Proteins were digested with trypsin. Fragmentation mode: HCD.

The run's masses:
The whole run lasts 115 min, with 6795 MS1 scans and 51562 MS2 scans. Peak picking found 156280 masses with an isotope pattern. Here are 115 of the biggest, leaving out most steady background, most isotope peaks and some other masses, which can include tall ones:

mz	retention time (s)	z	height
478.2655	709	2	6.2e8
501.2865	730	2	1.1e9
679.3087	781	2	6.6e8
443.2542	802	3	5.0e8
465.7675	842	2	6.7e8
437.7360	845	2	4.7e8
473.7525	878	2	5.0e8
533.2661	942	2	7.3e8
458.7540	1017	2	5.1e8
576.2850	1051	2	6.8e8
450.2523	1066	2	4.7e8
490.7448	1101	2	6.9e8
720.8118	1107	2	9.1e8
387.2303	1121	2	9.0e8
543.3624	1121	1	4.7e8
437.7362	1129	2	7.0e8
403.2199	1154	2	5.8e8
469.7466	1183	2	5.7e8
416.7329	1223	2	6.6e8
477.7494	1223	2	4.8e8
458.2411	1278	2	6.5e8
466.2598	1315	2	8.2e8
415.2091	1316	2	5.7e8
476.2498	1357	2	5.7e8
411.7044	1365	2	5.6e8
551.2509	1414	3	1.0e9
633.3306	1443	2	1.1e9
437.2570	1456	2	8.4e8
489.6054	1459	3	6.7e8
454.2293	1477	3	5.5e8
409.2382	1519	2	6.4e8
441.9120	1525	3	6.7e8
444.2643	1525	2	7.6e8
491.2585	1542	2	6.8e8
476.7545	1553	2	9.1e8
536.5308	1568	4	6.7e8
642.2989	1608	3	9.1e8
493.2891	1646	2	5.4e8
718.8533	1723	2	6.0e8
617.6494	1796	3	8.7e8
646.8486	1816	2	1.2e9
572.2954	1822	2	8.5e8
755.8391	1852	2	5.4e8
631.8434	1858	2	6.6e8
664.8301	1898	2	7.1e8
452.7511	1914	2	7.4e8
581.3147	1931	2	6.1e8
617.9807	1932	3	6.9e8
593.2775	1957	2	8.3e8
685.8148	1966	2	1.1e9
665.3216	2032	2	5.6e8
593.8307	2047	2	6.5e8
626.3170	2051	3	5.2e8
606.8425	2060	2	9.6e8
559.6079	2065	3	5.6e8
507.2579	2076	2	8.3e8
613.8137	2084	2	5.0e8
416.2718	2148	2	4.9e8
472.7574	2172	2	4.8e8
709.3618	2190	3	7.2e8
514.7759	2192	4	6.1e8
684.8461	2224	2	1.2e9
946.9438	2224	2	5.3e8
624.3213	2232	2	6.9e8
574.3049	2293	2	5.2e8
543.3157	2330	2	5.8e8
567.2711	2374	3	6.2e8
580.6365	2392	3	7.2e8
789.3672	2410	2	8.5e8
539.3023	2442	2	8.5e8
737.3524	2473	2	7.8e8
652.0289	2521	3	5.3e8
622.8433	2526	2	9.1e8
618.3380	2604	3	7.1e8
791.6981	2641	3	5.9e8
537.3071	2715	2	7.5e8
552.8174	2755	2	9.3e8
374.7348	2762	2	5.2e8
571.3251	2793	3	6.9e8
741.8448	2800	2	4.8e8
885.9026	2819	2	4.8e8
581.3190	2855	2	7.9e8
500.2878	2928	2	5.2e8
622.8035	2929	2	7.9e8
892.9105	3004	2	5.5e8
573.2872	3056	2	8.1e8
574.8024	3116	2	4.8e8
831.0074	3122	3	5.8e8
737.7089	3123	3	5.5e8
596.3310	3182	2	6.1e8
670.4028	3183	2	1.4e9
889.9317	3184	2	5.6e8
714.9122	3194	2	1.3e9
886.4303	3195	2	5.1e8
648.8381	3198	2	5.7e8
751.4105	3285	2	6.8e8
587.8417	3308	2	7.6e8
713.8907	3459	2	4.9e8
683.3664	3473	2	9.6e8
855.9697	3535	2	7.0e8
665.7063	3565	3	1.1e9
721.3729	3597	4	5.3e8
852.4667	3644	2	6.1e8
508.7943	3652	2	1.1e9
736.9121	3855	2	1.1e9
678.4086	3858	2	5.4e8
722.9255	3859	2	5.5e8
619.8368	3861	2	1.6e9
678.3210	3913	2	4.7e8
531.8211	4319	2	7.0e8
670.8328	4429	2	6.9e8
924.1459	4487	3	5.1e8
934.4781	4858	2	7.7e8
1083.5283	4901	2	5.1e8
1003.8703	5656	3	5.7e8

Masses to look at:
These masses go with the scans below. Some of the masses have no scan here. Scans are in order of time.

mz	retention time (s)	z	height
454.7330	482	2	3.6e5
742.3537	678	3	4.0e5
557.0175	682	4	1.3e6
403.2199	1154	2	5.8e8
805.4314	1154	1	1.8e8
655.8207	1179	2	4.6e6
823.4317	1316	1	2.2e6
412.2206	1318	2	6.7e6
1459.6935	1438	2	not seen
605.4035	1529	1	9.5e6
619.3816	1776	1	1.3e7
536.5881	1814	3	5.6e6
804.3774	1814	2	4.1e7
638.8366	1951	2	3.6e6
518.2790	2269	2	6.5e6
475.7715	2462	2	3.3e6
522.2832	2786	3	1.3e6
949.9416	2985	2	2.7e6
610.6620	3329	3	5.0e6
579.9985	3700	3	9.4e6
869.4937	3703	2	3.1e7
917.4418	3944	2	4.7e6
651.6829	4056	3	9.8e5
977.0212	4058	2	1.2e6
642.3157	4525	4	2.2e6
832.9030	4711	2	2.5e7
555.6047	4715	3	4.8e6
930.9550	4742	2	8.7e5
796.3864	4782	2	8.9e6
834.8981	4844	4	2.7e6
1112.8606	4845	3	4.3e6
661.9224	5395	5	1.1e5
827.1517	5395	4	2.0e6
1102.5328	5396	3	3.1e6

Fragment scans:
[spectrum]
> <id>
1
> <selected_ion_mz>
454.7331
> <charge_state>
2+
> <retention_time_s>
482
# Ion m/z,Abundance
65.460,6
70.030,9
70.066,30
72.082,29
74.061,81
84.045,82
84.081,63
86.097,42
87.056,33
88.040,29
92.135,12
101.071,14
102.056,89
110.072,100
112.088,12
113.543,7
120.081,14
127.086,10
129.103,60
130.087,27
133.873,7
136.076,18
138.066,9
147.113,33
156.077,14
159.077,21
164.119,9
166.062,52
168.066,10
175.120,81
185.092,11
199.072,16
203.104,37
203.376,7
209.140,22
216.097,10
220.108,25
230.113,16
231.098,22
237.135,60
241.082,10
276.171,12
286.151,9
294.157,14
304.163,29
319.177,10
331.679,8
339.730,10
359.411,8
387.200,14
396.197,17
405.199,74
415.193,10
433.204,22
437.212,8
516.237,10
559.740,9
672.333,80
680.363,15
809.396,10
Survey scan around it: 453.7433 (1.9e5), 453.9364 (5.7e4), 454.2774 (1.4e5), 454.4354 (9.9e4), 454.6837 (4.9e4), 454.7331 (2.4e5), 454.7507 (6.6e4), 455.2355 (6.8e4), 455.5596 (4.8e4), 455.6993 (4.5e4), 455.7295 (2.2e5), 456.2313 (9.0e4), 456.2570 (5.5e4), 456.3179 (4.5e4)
Best candidate: VHGVEPDR (almost certain, 99%)
Matched peaks:
  175.120 y(1)
  387.200 y(3)
  516.237 y(4)
  672.333 y(6)
  809.396 y(7)
  405.199 y(7)++
  237.135 b(2)
  294.157 b(3)
  396.197 y(7)-H2O++
  209.140 a(2)
  70.066 imm(P)
  72.082 imm(V)
  84.045 imm(E-H2O)
  88.040 imm(D)
  102.056 imm(E)
  110.072 imm(H)
  112.088 imm(R-NH3)

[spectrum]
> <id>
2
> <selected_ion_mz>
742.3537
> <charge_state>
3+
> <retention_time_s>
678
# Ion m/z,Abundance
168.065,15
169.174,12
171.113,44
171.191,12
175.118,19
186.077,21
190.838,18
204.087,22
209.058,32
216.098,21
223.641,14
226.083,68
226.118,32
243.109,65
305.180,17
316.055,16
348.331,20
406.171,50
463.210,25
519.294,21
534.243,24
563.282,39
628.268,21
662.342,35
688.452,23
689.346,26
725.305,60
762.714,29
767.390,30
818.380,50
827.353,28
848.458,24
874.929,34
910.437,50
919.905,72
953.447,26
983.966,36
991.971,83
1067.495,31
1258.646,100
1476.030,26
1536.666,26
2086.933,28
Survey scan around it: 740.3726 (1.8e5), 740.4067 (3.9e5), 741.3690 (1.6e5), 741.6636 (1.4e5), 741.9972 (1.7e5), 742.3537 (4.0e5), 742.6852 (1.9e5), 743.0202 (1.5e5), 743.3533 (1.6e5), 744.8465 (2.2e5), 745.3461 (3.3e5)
Best candidate: NQYASEHHPQNASVVSNGSAK (highly likely, 90%)
Matched peaks:
  305.180 y(3)
  563.282 y(6)
  662.342 y(7)
  848.458 y(9)
  1258.646 y(13)
  874.929 y(17)++
  910.437 y(18)++
  991.971 y(19)++
  243.109 b(2)
  406.171 b(3)
  689.346 y(14)-H2O++
  226.083 b(2)-NH3
  216.098 int(GSA)
  226.118 int(PQ)

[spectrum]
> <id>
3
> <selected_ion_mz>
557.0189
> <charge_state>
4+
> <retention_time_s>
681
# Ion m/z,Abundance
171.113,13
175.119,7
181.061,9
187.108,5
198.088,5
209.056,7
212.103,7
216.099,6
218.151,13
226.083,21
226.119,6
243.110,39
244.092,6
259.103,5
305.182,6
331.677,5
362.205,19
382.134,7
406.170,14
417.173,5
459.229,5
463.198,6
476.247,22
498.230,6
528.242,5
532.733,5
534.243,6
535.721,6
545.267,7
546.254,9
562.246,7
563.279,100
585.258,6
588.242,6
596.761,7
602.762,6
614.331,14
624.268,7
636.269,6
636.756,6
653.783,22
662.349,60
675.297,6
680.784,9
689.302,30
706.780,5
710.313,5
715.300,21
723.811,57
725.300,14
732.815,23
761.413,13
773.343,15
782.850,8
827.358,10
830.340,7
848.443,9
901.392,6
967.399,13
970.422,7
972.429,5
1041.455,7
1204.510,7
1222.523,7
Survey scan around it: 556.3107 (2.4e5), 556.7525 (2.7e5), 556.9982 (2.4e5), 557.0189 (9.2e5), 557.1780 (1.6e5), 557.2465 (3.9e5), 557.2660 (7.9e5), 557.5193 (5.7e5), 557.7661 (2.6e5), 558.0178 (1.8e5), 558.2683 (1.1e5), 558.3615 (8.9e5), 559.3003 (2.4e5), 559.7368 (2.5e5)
Same neutral mass as scan 2, at another charge and at about the same time. Shared peaks include that scan's b(2), b(3), y(3), y(6), y(7) and y(9).
Best candidate: NQYASEHHPQNASVVSNGSAK (highly likely, 90%)
Matched peaks:
  218.151 y(2)
  305.182 y(3)
  362.205 y(4)
  476.247 y(5)
  563.279 y(6)
  662.349 y(7)
  331.677 y(7)++
  761.413 y(8)
  848.443 y(9)
  243.110 b(2)
  406.170 b(3)
  830.340 b(7)
  967.399 b(8)
  532.733 b(9)++
  596.761 b(10)++
  653.783 b(11)++
  689.302 b(12)++
  732.815 b(13)++
  545.267 y(6)-H2O
  546.254 y(6)-NH3
  226.083 b(2)-NH3
  588.242 b(10)-NH3++
  680.784 b(12)-NH3++
  723.811 b(13)-H2O++
  773.343 b(14)-H2O++
  187.108 int(SV)
  198.088 int(GSA-H2O)
  216.099 int(GSA)
  226.119 int(PQ)
  259.103 int(SNG)
  498.230 int(PQNAS)

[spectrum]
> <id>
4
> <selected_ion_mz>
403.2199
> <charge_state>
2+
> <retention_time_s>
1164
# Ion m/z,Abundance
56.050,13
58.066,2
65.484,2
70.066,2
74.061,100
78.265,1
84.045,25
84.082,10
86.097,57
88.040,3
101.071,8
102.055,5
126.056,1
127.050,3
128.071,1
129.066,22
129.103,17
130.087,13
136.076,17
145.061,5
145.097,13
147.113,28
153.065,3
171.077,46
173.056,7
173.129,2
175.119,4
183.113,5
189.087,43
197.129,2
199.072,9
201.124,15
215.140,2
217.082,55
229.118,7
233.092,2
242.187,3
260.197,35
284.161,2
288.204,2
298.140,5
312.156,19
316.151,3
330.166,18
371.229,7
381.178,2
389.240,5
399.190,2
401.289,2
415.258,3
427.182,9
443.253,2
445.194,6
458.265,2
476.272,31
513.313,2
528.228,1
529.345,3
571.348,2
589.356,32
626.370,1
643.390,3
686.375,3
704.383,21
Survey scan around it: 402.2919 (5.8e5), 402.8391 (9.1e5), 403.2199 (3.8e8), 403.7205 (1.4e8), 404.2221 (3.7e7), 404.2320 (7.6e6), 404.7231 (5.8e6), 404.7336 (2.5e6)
Best candidate: TDLSEIK (almost certain, 99%)
Matched peaks:
  147.113 y(1)
  260.197 y(2)
  389.240 y(3)
  476.272 y(4)
  589.356 y(5)
  704.383 y(6)
  217.082 b(2)
  330.166 b(3)
  129.103 y(1)-H2O
  130.087 y(1)-NH3
  242.187 y(2)-H2O
  371.229 y(3)-H2O
  458.265 y(4)-H2O
  571.348 y(5)-H2O
  686.375 y(6)-H2O
  199.072 b(2)-H2O
  312.156 b(3)-H2O
  399.190 b(4)-H2O
  528.228 b(5)-H2O
  74.061 a(1)
  189.087 a(2)
  173.129 int(LS-CO)
  183.113 int(LS-H2O)
  201.124 int(LS)
  229.118 int(DL)
  298.140 int(DLS-H2O)
  316.151 int(DLS)
  443.253 int(LSEI)
  445.194 int(DLSE)
  84.045 imm(E-H2O)
  84.082 imm(K-NH3)
  86.097 imm(L/I)
  88.040 imm(D)
  102.055 imm(E)

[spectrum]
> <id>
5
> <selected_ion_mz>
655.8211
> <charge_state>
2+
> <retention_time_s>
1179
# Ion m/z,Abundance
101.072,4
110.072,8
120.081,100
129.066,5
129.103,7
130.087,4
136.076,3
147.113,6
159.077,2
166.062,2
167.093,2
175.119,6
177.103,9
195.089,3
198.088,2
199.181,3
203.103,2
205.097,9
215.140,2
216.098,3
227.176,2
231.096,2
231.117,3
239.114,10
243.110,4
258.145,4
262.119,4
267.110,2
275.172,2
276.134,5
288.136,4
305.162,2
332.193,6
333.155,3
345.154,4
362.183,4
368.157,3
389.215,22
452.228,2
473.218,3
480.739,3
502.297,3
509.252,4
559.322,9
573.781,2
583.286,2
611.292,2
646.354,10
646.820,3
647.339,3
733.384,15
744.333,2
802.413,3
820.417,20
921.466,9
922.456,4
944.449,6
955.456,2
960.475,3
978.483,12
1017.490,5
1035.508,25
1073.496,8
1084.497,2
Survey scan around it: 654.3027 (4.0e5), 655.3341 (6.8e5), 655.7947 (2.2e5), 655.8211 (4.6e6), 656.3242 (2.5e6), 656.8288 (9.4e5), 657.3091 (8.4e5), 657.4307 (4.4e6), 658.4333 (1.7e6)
Best candidate: AGFGGTSSSGIGGQK (almost certain, 99%)
Matched peaks:
  147.113 y(1)
  275.172 y(2)
  332.193 y(3)
  389.215 y(4)
  502.297 y(5)
  559.322 y(6)
  646.354 y(7)
  733.384 y(8)
  820.417 y(9)
  921.466 y(10)
  978.483 y(11)
  1035.508 y(12)
  129.066 b(2)
  276.134 b(3)
  333.155 b(4)
  129.103 y(1)-H2O
  130.087 y(1)-NH3
  258.145 y(2)-NH3
  802.413 y(9)-H2O
  452.228 y(10)-H2O++
  960.475 y(11)-H2O
  480.739 y(11)-H2O++
  1017.490 y(12)-H2O
  509.252 y(12)-H2O++
  611.292 y(14)-H2O++
  473.218 b(6)-H2O
  101.072 a(2)
  305.162 a(4)
  646.820 precursor-H2O++
  159.077 int(GT)
  177.103 int(GF-CO)
  198.088 int(GGT-H2O)
  205.097 int(GF)
  216.098 int(GGT)
  243.110 int(GGQ)
  262.119 int(GFG)
  120.081 imm(F)

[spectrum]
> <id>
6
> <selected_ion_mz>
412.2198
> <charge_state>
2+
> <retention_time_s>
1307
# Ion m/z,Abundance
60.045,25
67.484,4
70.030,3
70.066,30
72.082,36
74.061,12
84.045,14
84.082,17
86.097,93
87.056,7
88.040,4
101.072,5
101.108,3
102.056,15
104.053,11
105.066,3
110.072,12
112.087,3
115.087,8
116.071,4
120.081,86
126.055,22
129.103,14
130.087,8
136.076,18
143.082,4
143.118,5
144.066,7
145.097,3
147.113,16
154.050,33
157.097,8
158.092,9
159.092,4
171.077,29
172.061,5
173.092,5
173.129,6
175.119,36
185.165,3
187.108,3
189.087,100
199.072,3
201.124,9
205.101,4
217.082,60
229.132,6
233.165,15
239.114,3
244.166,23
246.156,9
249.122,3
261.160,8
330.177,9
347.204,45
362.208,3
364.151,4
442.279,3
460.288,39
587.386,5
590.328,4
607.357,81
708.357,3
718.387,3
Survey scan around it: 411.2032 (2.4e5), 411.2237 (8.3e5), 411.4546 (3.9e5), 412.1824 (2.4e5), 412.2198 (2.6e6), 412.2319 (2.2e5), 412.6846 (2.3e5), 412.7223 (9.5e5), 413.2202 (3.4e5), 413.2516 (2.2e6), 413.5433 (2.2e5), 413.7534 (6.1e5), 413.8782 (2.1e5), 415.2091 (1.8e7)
Best candidate: SEFLTAR (almost certain, 99%)
Matched peaks:
  175.119 y(1)
  246.156 y(2)
  347.204 y(3)
  460.288 y(4)
  607.357 y(5)
  217.082 b(2)
  364.151 b(3)
  158.092 y(1)-NH3
  229.132 y(2)-NH3
  330.177 y(3)-NH3
  442.279 y(4)-H2O
  590.328 y(5)-NH3
  718.387 y(6)-H2O
  199.072 b(2)-H2O
  60.045 a(1)
  189.087 a(2)
  145.097 int(TA-CO)
  173.092 int(TA)
  233.165 int(FL-CO)
  261.160 int(FL)
  362.208 int(FLT)
  74.061 imm(T)
  84.045 imm(E-H2O)
  86.097 imm(L/I)
  102.056 imm(E)
  112.087 imm(R-NH3)
  120.081 imm(F)

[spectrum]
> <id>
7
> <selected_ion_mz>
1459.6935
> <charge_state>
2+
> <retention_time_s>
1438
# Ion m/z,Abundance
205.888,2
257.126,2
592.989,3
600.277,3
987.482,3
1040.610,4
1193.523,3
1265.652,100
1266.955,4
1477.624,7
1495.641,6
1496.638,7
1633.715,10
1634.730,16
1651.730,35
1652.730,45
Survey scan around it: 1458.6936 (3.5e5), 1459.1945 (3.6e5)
Best candidate: HTYPGGVDEETIESHPPTFETLFGTR isolated at M+1 (about even, 60%)
Matched peaks:
  1265.652 y(11)
  1652.730 b(15)
  1634.730 b(15)-H2O

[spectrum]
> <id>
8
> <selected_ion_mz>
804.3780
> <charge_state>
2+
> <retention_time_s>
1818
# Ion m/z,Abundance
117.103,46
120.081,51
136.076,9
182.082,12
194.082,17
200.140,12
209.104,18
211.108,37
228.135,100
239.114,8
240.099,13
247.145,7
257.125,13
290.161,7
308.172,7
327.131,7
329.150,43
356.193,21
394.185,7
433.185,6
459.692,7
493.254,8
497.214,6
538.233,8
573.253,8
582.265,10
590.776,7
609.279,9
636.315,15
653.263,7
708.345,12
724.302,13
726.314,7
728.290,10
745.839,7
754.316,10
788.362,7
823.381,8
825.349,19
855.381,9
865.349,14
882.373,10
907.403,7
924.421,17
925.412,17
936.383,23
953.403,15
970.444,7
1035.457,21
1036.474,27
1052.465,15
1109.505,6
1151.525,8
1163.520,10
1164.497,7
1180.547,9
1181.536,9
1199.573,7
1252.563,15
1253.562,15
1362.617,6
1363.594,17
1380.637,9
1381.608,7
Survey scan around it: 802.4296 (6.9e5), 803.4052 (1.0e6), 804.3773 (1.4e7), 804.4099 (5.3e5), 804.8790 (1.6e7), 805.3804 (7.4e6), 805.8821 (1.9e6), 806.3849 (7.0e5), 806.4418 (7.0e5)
Best candidate: VQQTDSQNAHAVFY (almost certain, 99%)
Matched peaks:
  182.082 y(1)
  329.150 y(2)
  636.315 y(5)
  1036.474 y(9)
  1151.525 y(10)
  1252.563 y(11)
  1380.637 y(12)
  228.135 b(2)
  356.193 b(3)
  1109.505 b(10)
  1180.547 b(11)
  590.776 b(11)++
  1362.617 y(12)-H2O
  1363.594 y(12)-NH3
  745.839 y(13)-H2O++
  211.108 b(2)-NH3
  1163.520 b(11)-NH3
  582.265 b(11)-NH3++
  200.140 a(2)
  209.104 int(AH)
  247.145 int(VF)
  257.125 int(QQ)
  308.172 int(HAV)
  394.185 int(NAHA)
  120.081 imm(F)
  136.076 imm(Y)
  1253.562 y(11) isotope

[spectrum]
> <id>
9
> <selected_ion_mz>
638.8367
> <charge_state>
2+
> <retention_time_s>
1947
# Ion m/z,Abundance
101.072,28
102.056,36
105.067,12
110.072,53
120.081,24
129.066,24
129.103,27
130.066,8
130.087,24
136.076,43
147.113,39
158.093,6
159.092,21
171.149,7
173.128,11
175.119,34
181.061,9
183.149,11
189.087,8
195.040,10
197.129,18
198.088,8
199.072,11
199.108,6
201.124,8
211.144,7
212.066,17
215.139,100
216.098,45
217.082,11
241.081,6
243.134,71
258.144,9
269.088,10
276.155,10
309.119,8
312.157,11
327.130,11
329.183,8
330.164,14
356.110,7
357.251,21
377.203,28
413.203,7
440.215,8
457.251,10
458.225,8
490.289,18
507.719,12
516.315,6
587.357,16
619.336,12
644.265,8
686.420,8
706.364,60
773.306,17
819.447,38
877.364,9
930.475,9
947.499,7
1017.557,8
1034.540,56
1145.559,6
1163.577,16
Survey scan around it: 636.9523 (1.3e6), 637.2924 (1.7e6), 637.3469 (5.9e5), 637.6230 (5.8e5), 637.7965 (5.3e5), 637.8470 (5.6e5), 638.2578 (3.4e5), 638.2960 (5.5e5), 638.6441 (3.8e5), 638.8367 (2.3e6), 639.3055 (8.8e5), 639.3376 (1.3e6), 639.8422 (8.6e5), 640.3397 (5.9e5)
Best candidate: IESQISELTEK (almost certain, 99%)
Matched peaks:
  147.113 y(1)
  276.155 y(2)
  377.203 y(3)
  490.289 y(4)
  619.336 y(5)
  706.364 y(6)
  819.447 y(7)
  947.499 y(8)
  1034.540 y(9)
  1163.577 y(10)
  243.134 b(2)
  330.164 b(3)
  458.225 b(4)
  129.103 y(1)-H2O
  130.087 y(1)-NH3
  258.144 y(2)-H2O
  930.475 y(8)-NH3
  1145.559 y(10)-H2O
  312.157 b(3)-H2O
  440.215 b(4)-H2O
  215.139 a(2)
  173.128 int(IS-CO)
  189.087 int(ES-CO)
  198.088 int(SQ-H2O)
  199.072 int(ES-H2O)
  201.124 int(IS)
  216.098 int(SQ)
  217.082 int(ES)
  329.183 int(SQI)
  101.072 imm(Q)
  102.056 imm(E)

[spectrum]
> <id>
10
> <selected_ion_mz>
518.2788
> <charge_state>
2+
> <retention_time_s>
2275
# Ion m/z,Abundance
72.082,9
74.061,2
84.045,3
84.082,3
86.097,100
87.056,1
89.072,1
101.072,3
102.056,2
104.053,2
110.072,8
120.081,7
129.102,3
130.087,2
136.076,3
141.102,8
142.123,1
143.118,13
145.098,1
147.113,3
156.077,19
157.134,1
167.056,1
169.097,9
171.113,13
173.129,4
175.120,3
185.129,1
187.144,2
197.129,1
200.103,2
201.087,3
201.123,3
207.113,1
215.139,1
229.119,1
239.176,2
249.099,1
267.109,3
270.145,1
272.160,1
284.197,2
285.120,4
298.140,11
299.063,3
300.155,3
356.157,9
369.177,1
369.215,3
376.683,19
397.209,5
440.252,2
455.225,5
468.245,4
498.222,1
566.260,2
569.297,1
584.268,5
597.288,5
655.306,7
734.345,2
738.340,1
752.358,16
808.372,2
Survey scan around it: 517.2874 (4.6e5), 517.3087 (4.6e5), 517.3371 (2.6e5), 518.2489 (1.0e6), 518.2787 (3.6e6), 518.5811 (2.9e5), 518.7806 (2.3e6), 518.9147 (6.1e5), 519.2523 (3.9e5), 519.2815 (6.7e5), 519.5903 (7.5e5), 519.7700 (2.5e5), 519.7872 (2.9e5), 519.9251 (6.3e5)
Best candidate: GLIPAEVAEH (almost certain, 99%)
Matched peaks:
  156.077 y(1)
  285.120 y(2)
  356.157 y(3)
  455.225 y(4)
  584.268 y(5)
  655.306 y(6)
  752.358 y(7)
  376.683 y(7)++
  171.113 b(2)
  284.197 b(3)
  267.109 y(2)-H2O
  566.260 y(5)-H2O
  734.345 y(7)-H2O
  143.118 a(2)
  141.102 int(PA-CO)
  169.097 int(PA)
  201.087 int(AE)
  201.123 int(EV-CO)
  229.119 int(EV)
  298.140 int(PAE)
  300.155 int(AEV)
  397.209 int(PAEV)
  468.245 int(PAEVA)
  597.288 int(PAEVAE)
  72.082 imm(V)
  84.045 imm(E-H2O)
  86.097 imm(L/I)
  102.056 imm(E)
  110.072 imm(H)

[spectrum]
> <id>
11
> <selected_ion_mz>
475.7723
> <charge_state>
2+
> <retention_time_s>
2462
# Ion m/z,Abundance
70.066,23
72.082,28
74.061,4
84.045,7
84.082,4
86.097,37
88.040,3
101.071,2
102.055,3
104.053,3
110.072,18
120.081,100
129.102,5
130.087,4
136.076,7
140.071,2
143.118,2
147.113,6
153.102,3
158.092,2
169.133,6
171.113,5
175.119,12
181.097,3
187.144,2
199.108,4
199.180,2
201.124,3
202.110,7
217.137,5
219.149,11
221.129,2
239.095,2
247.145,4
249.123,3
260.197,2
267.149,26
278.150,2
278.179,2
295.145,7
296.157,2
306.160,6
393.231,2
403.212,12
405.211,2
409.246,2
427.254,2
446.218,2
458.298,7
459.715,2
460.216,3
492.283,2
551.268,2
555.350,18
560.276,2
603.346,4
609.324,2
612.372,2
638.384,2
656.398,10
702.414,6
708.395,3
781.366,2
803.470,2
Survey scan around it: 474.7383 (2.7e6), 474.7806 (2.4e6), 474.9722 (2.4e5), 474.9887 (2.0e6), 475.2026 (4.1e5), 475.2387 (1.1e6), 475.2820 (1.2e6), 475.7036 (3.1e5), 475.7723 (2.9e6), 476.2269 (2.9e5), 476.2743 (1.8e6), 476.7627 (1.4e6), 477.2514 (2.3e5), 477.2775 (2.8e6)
Best candidate: FFTPPTIK (almost certain, 99%)
Matched peaks:
  147.113 y(1)
  260.197 y(2)
  458.298 y(4)
  555.350 y(5)
  278.179 y(5)++
  656.398 y(6)
  803.470 y(7)
  295.145 b(2)
  129.102 y(1)-H2O
  130.087 y(1)-NH3
  638.384 y(6)-H2O
  393.231 y(7)-H2O++
  267.149 a(2)
  171.113 int(TP-CO)
  181.097 int(TP-H2O)
  199.108 int(TP)
  221.129 int(FT-CO)
  249.123 int(FT)
  409.246 int(PPTI)
  70.066 imm(P)
  74.061 imm(T)
  84.082 imm(K-NH3)
  86.097 imm(L/I)
  120.081 imm(F)

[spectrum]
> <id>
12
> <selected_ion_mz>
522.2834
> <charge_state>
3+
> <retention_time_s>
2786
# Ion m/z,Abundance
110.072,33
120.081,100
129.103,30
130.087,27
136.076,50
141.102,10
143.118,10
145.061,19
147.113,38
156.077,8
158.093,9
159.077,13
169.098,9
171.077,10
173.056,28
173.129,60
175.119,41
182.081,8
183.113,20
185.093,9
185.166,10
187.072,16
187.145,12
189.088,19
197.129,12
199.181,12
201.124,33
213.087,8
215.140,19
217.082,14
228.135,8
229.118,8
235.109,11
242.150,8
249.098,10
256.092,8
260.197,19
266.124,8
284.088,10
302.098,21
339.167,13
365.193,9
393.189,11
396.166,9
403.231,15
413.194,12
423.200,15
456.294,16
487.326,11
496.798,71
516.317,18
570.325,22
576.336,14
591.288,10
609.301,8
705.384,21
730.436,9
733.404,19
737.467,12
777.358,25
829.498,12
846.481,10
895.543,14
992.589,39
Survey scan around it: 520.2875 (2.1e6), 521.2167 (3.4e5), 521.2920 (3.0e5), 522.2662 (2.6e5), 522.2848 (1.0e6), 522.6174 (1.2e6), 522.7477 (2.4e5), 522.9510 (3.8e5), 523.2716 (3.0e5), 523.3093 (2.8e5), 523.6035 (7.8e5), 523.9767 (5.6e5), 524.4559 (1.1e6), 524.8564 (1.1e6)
Best candidate: N[Deamidated]GEASIPSAHINLLK (almost certain, 98%)
Matched peaks:
  147.113 y(1)
  260.197 y(2)
  187.145 y(3)++
  487.326 y(4)
  737.467 y(6)
  895.543 y(8)
  992.589 y(9)
  496.798 y(9)++
  173.056 b(2)
  302.098 b(3)
  129.103 y(1)-H2O
  130.087 y(1)-NH3
  284.088 b(3)-H2O
  145.061 a(2)
  365.193 int(HIN)
  393.189 int(PSAH)
  110.072 imm(H)

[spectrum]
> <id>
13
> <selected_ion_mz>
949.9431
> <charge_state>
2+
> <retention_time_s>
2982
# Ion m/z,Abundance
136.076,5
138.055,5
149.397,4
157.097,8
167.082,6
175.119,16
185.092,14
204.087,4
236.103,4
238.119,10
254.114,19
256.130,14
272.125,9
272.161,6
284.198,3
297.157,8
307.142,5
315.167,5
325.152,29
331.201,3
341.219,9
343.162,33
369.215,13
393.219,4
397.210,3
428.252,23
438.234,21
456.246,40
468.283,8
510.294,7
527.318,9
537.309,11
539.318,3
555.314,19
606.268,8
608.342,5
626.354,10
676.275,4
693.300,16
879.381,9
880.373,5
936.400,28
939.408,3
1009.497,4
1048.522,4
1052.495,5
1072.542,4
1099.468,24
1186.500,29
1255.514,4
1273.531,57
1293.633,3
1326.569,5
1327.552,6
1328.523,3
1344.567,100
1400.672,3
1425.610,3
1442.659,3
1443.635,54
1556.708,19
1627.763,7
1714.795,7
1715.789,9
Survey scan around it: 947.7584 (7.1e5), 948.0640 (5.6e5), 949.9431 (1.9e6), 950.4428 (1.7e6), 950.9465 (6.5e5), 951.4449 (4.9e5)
Best candidate: SPSALVASSYGWSGNMER (almost certain, 99%)
Matched peaks:
  175.119 y(1)
  606.268 y(5)
  693.300 y(6)
  879.381 y(7)
  936.400 y(8)
  1099.468 y(9)
  1186.500 y(10)
  1273.531 y(11)
  1344.567 y(12)
  1443.635 y(13)
  1556.708 y(14)
  1627.763 y(15)
  1714.795 y(16)
  185.092 b(2)
  272.125 b(3)
  343.162 b(4)
  456.246 b(5)
  555.314 b(6)
  626.354 b(7)
  676.275 y(6)-NH3
  1255.514 y(11)-H2O
  1326.569 y(12)-H2O
  1327.552 y(12)-NH3
  167.082 b(2)-H2O
  254.114 b(3)-H2O
  325.152 b(4)-H2O
  438.234 b(5)-H2O
  537.309 b(6)-H2O
  608.342 b(7)-H2O
  157.097 a(2)
  315.167 a(4)
  428.252 a(5)
  527.318 a(6)
  238.119 int(PSA-H2O)
  256.130 int(PSA)
  272.161 int(SAL)
  284.198 int(ALV)
  369.215 int(PSAL)
  468.283 int(PSALV)
  539.318 int(PSALVA)
  136.076 imm(Y)
  1715.789 y(16) isotope

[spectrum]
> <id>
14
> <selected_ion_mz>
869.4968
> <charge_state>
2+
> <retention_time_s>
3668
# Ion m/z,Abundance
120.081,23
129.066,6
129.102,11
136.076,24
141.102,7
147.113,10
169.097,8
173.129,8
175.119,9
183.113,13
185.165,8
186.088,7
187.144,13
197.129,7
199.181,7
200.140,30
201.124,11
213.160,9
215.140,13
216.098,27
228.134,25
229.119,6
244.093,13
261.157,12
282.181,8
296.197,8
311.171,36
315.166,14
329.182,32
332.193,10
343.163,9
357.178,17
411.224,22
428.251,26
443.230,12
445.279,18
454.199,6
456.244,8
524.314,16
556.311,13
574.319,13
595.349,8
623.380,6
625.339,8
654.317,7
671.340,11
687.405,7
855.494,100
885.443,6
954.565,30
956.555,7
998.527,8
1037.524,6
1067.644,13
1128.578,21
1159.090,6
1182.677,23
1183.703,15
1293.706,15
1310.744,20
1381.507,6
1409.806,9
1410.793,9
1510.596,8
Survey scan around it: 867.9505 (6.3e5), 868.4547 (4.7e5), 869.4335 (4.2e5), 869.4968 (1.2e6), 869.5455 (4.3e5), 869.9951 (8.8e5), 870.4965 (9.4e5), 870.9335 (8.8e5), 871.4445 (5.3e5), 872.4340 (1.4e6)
Best candidate: ISQVQDIVPALELANK (almost certain, 99%)
Matched peaks:
  147.113 y(1)
  261.157 y(2)
  332.193 y(3)
  445.279 y(4)
  574.319 y(5)
  687.405 y(6)
  855.494 y(8)
  954.565 y(9)
  1067.644 y(10)
  1182.677 y(11)
  1310.744 y(12)
  1409.806 y(13)
  201.124 b(2)
  329.182 b(3)
  428.251 b(4)
  556.311 b(5)
  671.340 b(6)
  1293.706 b(12)
  129.102 y(1)-H2O
  315.166 y(3)-NH3
  183.113 b(2)-H2O
  311.171 b(3)-H2O
  411.224 b(4)-NH3
  654.317 b(6)-NH3
  173.129 a(2)
  141.102 int(PA-CO)
  169.097 int(PA)
  185.165 int(IV-CO)
  186.088 int(AN)
  197.129 int(VP)
  200.140 int(QV-CO)
  213.160 int(IV)
  216.098 int(SQ)
  228.134 int(QV)
  229.119 int(DI)
  244.093 int(QD)
  282.181 int(PAL)
  343.163 int(VQD)
  357.178 int(QDI)
  456.244 int(VQDI)
  595.349 int(PALELA)

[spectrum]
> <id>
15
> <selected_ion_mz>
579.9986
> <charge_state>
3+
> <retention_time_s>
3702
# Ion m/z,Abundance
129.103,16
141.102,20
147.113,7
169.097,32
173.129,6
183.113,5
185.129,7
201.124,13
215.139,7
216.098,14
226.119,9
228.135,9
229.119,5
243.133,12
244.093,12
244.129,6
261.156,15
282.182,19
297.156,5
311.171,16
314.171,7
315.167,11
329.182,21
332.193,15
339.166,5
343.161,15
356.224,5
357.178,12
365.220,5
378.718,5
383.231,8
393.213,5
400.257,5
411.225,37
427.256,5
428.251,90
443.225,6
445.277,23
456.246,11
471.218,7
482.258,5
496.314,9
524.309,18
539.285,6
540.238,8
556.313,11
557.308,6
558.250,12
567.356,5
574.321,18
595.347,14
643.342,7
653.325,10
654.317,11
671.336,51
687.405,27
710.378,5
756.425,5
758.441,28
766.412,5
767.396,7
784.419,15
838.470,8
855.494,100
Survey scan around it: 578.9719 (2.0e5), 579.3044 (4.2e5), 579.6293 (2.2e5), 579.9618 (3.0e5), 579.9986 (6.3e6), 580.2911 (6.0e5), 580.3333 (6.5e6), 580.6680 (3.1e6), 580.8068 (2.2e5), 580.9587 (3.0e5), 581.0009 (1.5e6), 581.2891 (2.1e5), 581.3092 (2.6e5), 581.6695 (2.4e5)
The same neutral mass as scan 14, at another charge. Shared peaks include that scan's b(6), y(1), y(2), y(3), y(4), y(5), y(6) and y(8).
Best candidate: ISQVQDIVPALELANK (almost certain, 99%)
Matched peaks:
  147.113 y(1)
  261.156 y(2)
  332.193 y(3)
  445.277 y(4)
  574.321 y(5)
  687.405 y(6)
  758.441 y(7)
  855.494 y(8)
  201.124 b(2)
  329.182 b(3)
  428.251 b(4)
  556.313 b(5)
  671.336 b(6)
  784.419 b(7)
  129.103 y(1)-H2O
  244.129 y(2)-NH3
  315.167 y(3)-NH3
  838.470 y(8)-NH3
  183.113 b(2)-H2O
  311.171 b(3)-H2O
  411.225 b(4)-NH3
  539.285 b(5)-NH3
  653.325 b(6)-H2O
  766.412 b(7)-H2O
  767.396 b(7)-NH3
  173.129 a(2)
  400.257 a(4)
  643.342 a(6)
  756.425 a(7)
  141.102 int(PA-CO)
  169.097 int(PA)
  185.129 int(AL)
  215.139 int(LE-CO)
  216.098 int(SQ)
  228.135 int(QV)
  229.119 int(DI)
  243.133 int(LE)
  244.093 int(QD)
  282.182 int(PAL)
  314.171 int(ALE)
  343.161 int(VQD)
  357.178 int(QDI)
  427.256 int(ALEL)
  443.225 int(SQVQ)
  456.246 int(VQDI)
  471.218 int(QVQD)
  524.309 int(PALEL)
  595.347 int(PALELA)

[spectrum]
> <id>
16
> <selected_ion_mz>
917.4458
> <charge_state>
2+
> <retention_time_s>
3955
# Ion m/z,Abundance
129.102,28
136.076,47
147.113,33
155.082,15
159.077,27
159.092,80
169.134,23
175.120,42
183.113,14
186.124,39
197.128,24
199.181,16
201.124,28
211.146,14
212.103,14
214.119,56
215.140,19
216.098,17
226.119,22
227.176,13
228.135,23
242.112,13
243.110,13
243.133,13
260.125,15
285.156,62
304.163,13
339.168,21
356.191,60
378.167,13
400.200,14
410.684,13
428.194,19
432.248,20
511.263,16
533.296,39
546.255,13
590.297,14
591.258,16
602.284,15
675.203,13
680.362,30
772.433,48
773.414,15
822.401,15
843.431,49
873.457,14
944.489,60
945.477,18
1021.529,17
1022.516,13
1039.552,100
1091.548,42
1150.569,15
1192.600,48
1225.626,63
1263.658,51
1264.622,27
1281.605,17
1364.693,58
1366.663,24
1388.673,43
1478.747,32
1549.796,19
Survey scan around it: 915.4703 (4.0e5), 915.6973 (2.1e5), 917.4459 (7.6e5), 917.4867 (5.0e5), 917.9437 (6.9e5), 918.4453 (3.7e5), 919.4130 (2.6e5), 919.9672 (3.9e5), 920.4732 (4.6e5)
Best candidate: TGTWYGEPVYFTLGDK (highly likely, 90%)
Matched peaks:
  147.113 y(1)
  432.248 y(4)
  533.296 y(5)
  680.362 y(6)
  843.431 y(7)
  1039.552 y(9)
  1225.626 y(11)
  1388.673 y(12)
  159.077 b(2)
  260.125 b(3)
  129.102 y(1)-H2O
  1021.529 y(9)-H2O
  1022.516 y(9)-NH3
  1150.569 y(10)-H2O
  242.112 b(3)-H2O
  428.194 b(4)-H2O
  591.258 b(5)-H2O
  136.076 imm(Y)
  159.092 imm(W)

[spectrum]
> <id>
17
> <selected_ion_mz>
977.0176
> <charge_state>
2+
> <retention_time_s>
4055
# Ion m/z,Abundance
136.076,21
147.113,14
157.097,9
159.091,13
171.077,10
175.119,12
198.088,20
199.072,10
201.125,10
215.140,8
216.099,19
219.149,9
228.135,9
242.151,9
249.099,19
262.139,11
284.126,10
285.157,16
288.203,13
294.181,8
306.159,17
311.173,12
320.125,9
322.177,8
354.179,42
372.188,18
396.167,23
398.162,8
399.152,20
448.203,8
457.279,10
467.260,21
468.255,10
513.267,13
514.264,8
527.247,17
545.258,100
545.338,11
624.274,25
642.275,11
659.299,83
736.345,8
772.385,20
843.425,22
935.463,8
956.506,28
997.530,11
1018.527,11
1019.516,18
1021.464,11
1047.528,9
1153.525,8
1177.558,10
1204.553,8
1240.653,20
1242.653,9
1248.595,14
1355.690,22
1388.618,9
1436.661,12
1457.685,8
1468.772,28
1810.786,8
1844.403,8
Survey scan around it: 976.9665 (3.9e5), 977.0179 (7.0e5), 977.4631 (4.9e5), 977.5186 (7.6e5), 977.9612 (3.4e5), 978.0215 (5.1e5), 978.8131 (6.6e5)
Best candidate: GVQSILDGNILAINPGEDK (almost certain, 99%)
Matched peaks:
  147.113 y(1)
  262.139 y(2)
  448.203 y(4)
  545.258 y(5)
  659.299 y(6)
  772.385 y(7)
  843.425 y(8)
  956.506 y(9)
  1240.653 y(12)
  1355.690 y(13)
  1468.772 y(14)
  157.097 b(2)
  285.157 b(3)
  372.188 b(4)
  997.530 b(10)
  527.247 y(5)-H2O
  642.275 y(6)-NH3
  354.179 b(4)-H2O
  467.260 b(5)-H2O
  198.088 int(QS-H2O)
  201.125 int(SI)
  216.099 int(QS)
  228.135 int(VQ)
  284.126 int(PGE)
  399.152 int(PGED)
Probably mixed in: VFGDVGMAGVAVDSVEDMR, charge 2, m/z 977.46; its peaks: y(1) 175.119, y(2) 306.159, y(9) 1021.464, y(11) 1177.558, y(12) 1248.595, y(14) 1436.661

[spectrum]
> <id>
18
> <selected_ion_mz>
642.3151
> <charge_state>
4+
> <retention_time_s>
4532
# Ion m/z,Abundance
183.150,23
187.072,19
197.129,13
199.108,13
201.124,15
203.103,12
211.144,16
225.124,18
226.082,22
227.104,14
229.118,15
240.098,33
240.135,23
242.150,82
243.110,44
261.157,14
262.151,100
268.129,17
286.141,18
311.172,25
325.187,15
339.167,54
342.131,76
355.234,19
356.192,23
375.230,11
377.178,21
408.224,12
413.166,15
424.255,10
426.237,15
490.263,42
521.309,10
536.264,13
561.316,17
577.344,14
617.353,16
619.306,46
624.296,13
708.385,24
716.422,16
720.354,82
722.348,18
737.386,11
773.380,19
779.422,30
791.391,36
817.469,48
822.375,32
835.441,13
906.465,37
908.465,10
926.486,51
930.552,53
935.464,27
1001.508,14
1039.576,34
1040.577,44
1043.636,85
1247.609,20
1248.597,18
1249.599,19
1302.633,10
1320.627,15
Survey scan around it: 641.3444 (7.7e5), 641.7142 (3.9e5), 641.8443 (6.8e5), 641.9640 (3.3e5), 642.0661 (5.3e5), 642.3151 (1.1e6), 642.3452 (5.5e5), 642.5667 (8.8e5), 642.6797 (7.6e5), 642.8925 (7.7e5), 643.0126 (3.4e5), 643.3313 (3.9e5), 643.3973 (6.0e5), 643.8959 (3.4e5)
Best candidate: EGVEPIMGHWLAPEDLATELDSR isolated at M+1 (highly likely, 90%)
Matched peaks:
  262.151 y(2)
  377.178 y(3)
  490.263 y(4)
  619.306 y(5)
  720.354 y(6)
  791.391 y(7)
  187.072 b(2)
  286.141 b(3)
  1249.599 b(11)
  773.380 y(7)-H2O
  268.129 b(3)-H2O
  1302.633 b(12)-H2O
  822.375 b(15)-H2O++
  342.131 int(PED)
  413.166 int(APED)
  536.264 int(PIMGH)
  722.348 int(PIMGHW)

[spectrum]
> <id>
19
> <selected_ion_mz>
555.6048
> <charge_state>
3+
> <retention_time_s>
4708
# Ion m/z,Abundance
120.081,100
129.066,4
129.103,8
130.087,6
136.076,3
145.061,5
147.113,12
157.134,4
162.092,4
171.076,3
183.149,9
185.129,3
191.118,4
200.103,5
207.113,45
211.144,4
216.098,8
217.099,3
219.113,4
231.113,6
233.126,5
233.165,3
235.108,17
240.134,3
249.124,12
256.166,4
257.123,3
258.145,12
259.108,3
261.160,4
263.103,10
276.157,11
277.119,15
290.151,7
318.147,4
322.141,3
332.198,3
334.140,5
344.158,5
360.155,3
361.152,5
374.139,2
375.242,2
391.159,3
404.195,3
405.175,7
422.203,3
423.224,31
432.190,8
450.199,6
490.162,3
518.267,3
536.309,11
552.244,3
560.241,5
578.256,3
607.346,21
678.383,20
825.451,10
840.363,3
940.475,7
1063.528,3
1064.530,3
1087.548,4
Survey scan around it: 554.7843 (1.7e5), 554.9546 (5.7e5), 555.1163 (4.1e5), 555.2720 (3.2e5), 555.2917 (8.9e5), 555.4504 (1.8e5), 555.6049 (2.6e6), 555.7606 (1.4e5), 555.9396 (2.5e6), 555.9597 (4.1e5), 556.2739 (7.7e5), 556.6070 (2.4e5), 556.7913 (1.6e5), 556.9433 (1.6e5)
Best candidate: SFSGAQFDFAAIFEK (almost certain, 99%)
Matched peaks:
  147.113 y(1)
  276.157 y(2)
  423.224 y(3)
  536.309 y(4)
  607.346 y(5)
  678.383 y(6)
  825.451 y(7)
  940.475 y(8)
  1087.548 y(9)
  235.108 b(2)
  322.141 b(3)
  450.199 b(5)
  578.256 b(6)
  129.103 y(1)-H2O
  130.087 y(1)-NH3
  258.145 y(2)-H2O
  217.099 b(2)-H2O
  361.152 b(4)-H2O
  432.190 b(5)-H2O
  560.241 b(6)-H2O
  207.113 a(2)
  422.203 a(5)
  129.066 int(GA)
  145.061 int(SG)
  157.134 int(AI-CO)
  185.129 int(AI)
  191.118 int(FA-CO)
  200.103 int(AQ)
  216.098 int(SGA)
  219.113 int(FA)
  233.165 int(IF-CO)
  249.124 int(FE-CO)
  256.166 int(AAI)
  257.123 int(GAQ)
  259.108 int(FE-H2O)
  261.160 int(IF)
  263.103 int(FD)
  277.119 int(FE)
  290.151 int(FAA)
  332.198 int(AIF)
  334.140 int(DFA)
  344.158 int(SGAQ)
  391.159 int(QFD)
  404.195 int(GAQF)
  405.175 int(DFAA)
  120.081 imm(F)

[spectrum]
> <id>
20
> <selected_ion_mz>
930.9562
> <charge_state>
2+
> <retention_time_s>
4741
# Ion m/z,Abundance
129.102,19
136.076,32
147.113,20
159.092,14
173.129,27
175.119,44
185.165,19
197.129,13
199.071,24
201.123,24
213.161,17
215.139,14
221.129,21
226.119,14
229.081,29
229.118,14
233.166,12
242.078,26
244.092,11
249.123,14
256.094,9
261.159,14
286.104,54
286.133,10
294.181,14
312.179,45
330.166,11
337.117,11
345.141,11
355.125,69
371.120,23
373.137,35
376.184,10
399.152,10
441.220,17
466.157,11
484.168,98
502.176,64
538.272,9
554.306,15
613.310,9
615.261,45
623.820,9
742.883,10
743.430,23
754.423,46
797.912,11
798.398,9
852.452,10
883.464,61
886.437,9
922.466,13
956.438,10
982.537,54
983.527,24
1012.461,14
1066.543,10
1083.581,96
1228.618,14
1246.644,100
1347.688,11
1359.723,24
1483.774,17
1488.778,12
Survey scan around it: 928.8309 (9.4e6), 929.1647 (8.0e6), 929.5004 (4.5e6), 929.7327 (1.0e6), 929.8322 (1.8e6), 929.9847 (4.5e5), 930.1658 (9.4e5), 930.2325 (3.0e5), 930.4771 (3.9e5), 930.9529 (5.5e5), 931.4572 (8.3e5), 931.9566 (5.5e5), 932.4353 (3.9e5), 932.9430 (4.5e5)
Best candidate: [Acetyl]-ADGSELYTVESILEHR (almost certain, 99%)
Matched peaks:
  175.119 y(1)
  312.179 y(2)
  441.220 y(3)
  554.306 y(4)
  754.423 y(6)
  883.464 y(7)
  982.537 y(8)
  1083.581 y(9)
  1246.644 y(10)
  623.820 y(10)++
  1359.723 y(11)
  1488.778 y(12)
  229.081 b(2)
  286.104 b(3)
  373.137 b(4)
  502.176 b(5)
  615.261 b(6)
  1066.543 y(9)-NH3
  1228.618 y(10)-H2O
  355.125 b(4)-H2O
  484.168 b(5)-H2O
  345.141 a(4)
  173.129 int(TV-CO)
  201.123 int(TV)
  229.118 int(VE)
  330.166 int(SEL)
  136.076 imm(Y)

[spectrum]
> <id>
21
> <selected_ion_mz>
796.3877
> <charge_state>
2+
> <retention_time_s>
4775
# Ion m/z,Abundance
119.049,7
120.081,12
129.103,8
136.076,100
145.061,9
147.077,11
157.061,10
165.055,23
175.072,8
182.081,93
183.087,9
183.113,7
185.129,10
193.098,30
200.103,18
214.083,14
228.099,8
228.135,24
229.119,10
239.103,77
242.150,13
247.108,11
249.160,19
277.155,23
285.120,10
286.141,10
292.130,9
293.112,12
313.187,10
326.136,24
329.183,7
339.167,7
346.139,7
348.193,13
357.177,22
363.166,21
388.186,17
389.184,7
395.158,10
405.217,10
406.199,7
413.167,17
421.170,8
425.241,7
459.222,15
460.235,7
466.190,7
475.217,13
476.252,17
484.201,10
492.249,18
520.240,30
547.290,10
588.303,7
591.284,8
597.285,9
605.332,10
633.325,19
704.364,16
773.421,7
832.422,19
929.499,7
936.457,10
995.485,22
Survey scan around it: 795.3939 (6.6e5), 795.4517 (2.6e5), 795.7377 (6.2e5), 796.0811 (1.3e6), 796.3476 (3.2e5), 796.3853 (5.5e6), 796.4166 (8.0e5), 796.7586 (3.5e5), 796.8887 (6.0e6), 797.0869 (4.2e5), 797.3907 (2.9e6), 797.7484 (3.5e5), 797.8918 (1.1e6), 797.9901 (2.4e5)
Best candidate: AGVEYIAQYLASSGY (almost certain, 99%)
Matched peaks:
  182.081 y(1)
  239.103 y(2)
  326.136 y(3)
  413.167 y(4)
  484.201 y(5)
  597.285 y(6)
  228.135 b(3)
  357.177 b(4)
  520.240 b(5)
  633.325 b(6)
  704.364 b(7)
  832.422 b(8)
  995.485 b(9)
  395.158 y(4)-H2O
  466.190 y(5)-H2O
  339.167 b(4)-H2O
  329.183 a(4)
  492.249 a(5)
  605.332 a(6)
  145.061 int(SG)
  147.077 int(SS-CO)
  157.061 int(SS-H2O)
  175.072 int(SS)
  185.129 int(IA)
  200.103 int(AQ)
  229.119 int(VE)
  249.160 int(YI-CO)
  277.155 int(YI)
  286.141 int(GVE)
  292.130 int(QY)
  293.112 int(EY)
  313.187 int(IAQ)
  348.193 int(YIA)
  363.166 int(AQY)
  388.186 int(EYI-H2O)
  405.217 int(QYL)
  406.199 int(EYI)
  476.252 int(YIAQ)
  136.076 imm(Y)
  183.087 y(1) isotope

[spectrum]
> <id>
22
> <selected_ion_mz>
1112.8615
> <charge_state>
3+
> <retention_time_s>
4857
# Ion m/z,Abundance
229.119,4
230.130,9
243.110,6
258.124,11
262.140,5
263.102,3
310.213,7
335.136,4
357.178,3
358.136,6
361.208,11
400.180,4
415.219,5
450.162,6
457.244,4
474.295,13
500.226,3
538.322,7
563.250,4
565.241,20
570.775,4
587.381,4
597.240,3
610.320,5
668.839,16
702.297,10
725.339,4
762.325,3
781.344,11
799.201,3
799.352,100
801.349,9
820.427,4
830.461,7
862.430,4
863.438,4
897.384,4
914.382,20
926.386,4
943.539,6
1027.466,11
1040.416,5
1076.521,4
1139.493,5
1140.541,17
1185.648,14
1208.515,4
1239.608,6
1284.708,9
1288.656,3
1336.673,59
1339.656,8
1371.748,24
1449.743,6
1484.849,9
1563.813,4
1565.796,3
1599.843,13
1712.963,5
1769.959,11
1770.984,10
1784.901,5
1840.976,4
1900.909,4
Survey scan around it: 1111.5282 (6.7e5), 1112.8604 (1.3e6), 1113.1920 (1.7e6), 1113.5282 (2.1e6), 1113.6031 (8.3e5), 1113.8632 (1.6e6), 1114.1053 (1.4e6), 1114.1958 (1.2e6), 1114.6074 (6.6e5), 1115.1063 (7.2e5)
Best candidate: AWGGQDFYDVSLVDGYNLPVLIDPHGGSGC[Carbamidomethyl]K (almost certain, 99%)
Matched peaks:
  565.241 y(6)
  702.297 y(7)
  799.352 y(8)
  400.180 y(8)++
  914.382 y(9)
  1027.466 y(10)
  1140.541 y(11)
  570.775 y(11)++
  1239.608 y(12)
  1336.673 y(13)
  668.839 y(13)++
  1449.743 y(14)
  1563.813 y(15)
  258.124 b(2)
  500.226 b(5)
  762.325 b(7)
  1040.416 b(9)
  1139.493 b(10)
  781.344 y(8)-H2O
  597.240 b(6)-H2O
  1208.515 b(11)-H2O
  230.130 a(2)
  229.119 int(ID)
  243.110 int(GGQ)
  263.102 int(DF)
  310.213 int(LPV)
  335.136 int(GYN)
  358.136 int(GGQD)
  415.219 int(DVSL)
  450.162 int(DGYN)
  538.322 int(PVLID)
Probably mixed in: TIGNAGLDISVNQLNEIIVDK, charge 2, m/z 1113.61; its peaks: y(2) 262.140, y(3) 361.208, b(5) 457.244, y(4) 474.295, y(5) 587.381, y(7) 830.461, y(10) 1185.648, y(12) 1371.748, y(16) 1769.959

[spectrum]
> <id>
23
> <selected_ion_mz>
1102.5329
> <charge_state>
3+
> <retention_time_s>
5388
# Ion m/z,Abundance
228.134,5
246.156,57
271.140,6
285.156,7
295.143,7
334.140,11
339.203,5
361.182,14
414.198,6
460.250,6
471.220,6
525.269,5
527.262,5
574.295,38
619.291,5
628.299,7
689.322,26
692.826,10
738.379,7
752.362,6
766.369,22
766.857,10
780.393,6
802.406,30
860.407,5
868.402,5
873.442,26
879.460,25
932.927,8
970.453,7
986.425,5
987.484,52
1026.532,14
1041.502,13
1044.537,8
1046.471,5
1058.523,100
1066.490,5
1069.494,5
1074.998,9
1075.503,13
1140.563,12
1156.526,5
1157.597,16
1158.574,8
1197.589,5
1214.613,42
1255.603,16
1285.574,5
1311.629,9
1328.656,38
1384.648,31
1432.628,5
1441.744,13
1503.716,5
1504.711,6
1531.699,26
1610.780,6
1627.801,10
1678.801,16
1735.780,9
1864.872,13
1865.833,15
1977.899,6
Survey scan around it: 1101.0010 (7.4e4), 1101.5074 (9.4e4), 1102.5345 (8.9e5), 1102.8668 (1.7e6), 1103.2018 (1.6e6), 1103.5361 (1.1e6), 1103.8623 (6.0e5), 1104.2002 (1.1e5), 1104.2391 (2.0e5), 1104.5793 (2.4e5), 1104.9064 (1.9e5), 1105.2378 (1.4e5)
Best candidate: VGLETEHIFNDEFFGELNGVANALDNVDAR (almost certain, 99%)
Matched peaks:
  246.156 y(2)
  361.182 y(3)
  460.250 y(4)
  574.295 y(5)
  689.322 y(6)
  802.406 y(7)
  873.442 y(8)
  987.484 y(9)
  1058.523 y(10)
  1157.597 y(11)
  1214.613 y(12)
  1328.656 y(13)
  1441.744 y(14)
  1627.801 y(16)
  766.369 b(7)
  879.460 b(8)
  1026.532 b(9)
  1140.563 b(10)
  1255.603 b(11)
  628.299 b(11)++
  1384.648 b(12)
  692.826 b(12)++
  1531.699 b(13)
  1678.801 b(14)
  1735.780 b(15)
  868.402 b(15)++
  1864.872 b(16)
  932.927 b(16)++
  1977.899 b(17)
  1046.471 b(18)++
  1074.998 b(19)++
  970.453 y(9)-NH3
  1041.502 y(10)-NH3
  1197.589 y(12)-NH3
  1311.629 y(13)-NH3
  1610.780 y(16)-NH3
  619.291 b(11)-H2O++
  1066.490 b(19)-NH3++
  738.379 a(7)
  1503.716 a(13)
  228.134 int(LN)
  271.140 int(NGV)
  285.156 int(LNG)
  295.143 int(FF)
  334.140 int(FGE)
  414.198 int(GELN)
  527.262 int(EHIF)
  1075.503 b(19)++ isotope
  1504.711 a(13) isotope

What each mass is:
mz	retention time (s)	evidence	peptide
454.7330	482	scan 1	VHGVEPDR
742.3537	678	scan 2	NQYASEHHPQNASVVSNGSAK
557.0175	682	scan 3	NQYASEHHPQNASVVSNGSAK
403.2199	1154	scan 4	TDLSEIK
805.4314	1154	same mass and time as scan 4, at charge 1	TDLSEIK
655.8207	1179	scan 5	AGFGGTSSSGIGGQK
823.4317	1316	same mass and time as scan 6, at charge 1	SEFLTAR
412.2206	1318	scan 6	SEFLTAR
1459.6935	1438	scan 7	HTYPGGVDEETIESHPPTFETLFGTR isolated at M+1 (uncertain)
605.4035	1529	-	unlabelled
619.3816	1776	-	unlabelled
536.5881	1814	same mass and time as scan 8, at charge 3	VQQTDSQNAHAVFY
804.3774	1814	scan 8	VQQTDSQNAHAVFY
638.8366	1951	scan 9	IESQISELTEK
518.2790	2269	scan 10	GLIPAEVAEH
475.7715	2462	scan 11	FFTPPTIK
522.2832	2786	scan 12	N[Deamidated]GEASIPSAHINLLK
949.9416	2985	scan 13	SPSALVASSYGWSGNMER
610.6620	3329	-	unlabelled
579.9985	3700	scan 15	ISQVQDIVPALELANK
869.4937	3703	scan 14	ISQVQDIVPALELANK
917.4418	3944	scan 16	TGTWYGEPVYFTLGDK
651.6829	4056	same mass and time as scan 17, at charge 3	GVQSILDGNILAINPGEDK
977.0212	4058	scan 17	GVQSILDGNILAINPGEDK
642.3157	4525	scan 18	EGVEPIMGHWLAPEDLATELDSR isolated at M+1
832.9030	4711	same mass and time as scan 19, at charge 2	SFSGAQFDFAAIFEK
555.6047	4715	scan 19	SFSGAQFDFAAIFEK
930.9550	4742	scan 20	[Acetyl]-ADGSELYTVESILEHR
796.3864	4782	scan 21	AGVEYIAQYLASSGY
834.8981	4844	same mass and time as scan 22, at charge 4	AWGGQDFYDVSLVDGYNLPVLIDPHGGSGC[Carbamidomethyl]K
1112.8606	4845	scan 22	AWGGQDFYDVSLVDGYNLPVLIDPHGGSGC[Carbamidomethyl]K
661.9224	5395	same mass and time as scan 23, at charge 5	VGLETEHIFNDEFFGELNGVANALDNVDAR
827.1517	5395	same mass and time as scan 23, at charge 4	VGLETEHIFNDEFFGELNGVANALDNVDAR
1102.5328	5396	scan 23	VGLETEHIFNDEFFGELNGVANALDNVDAR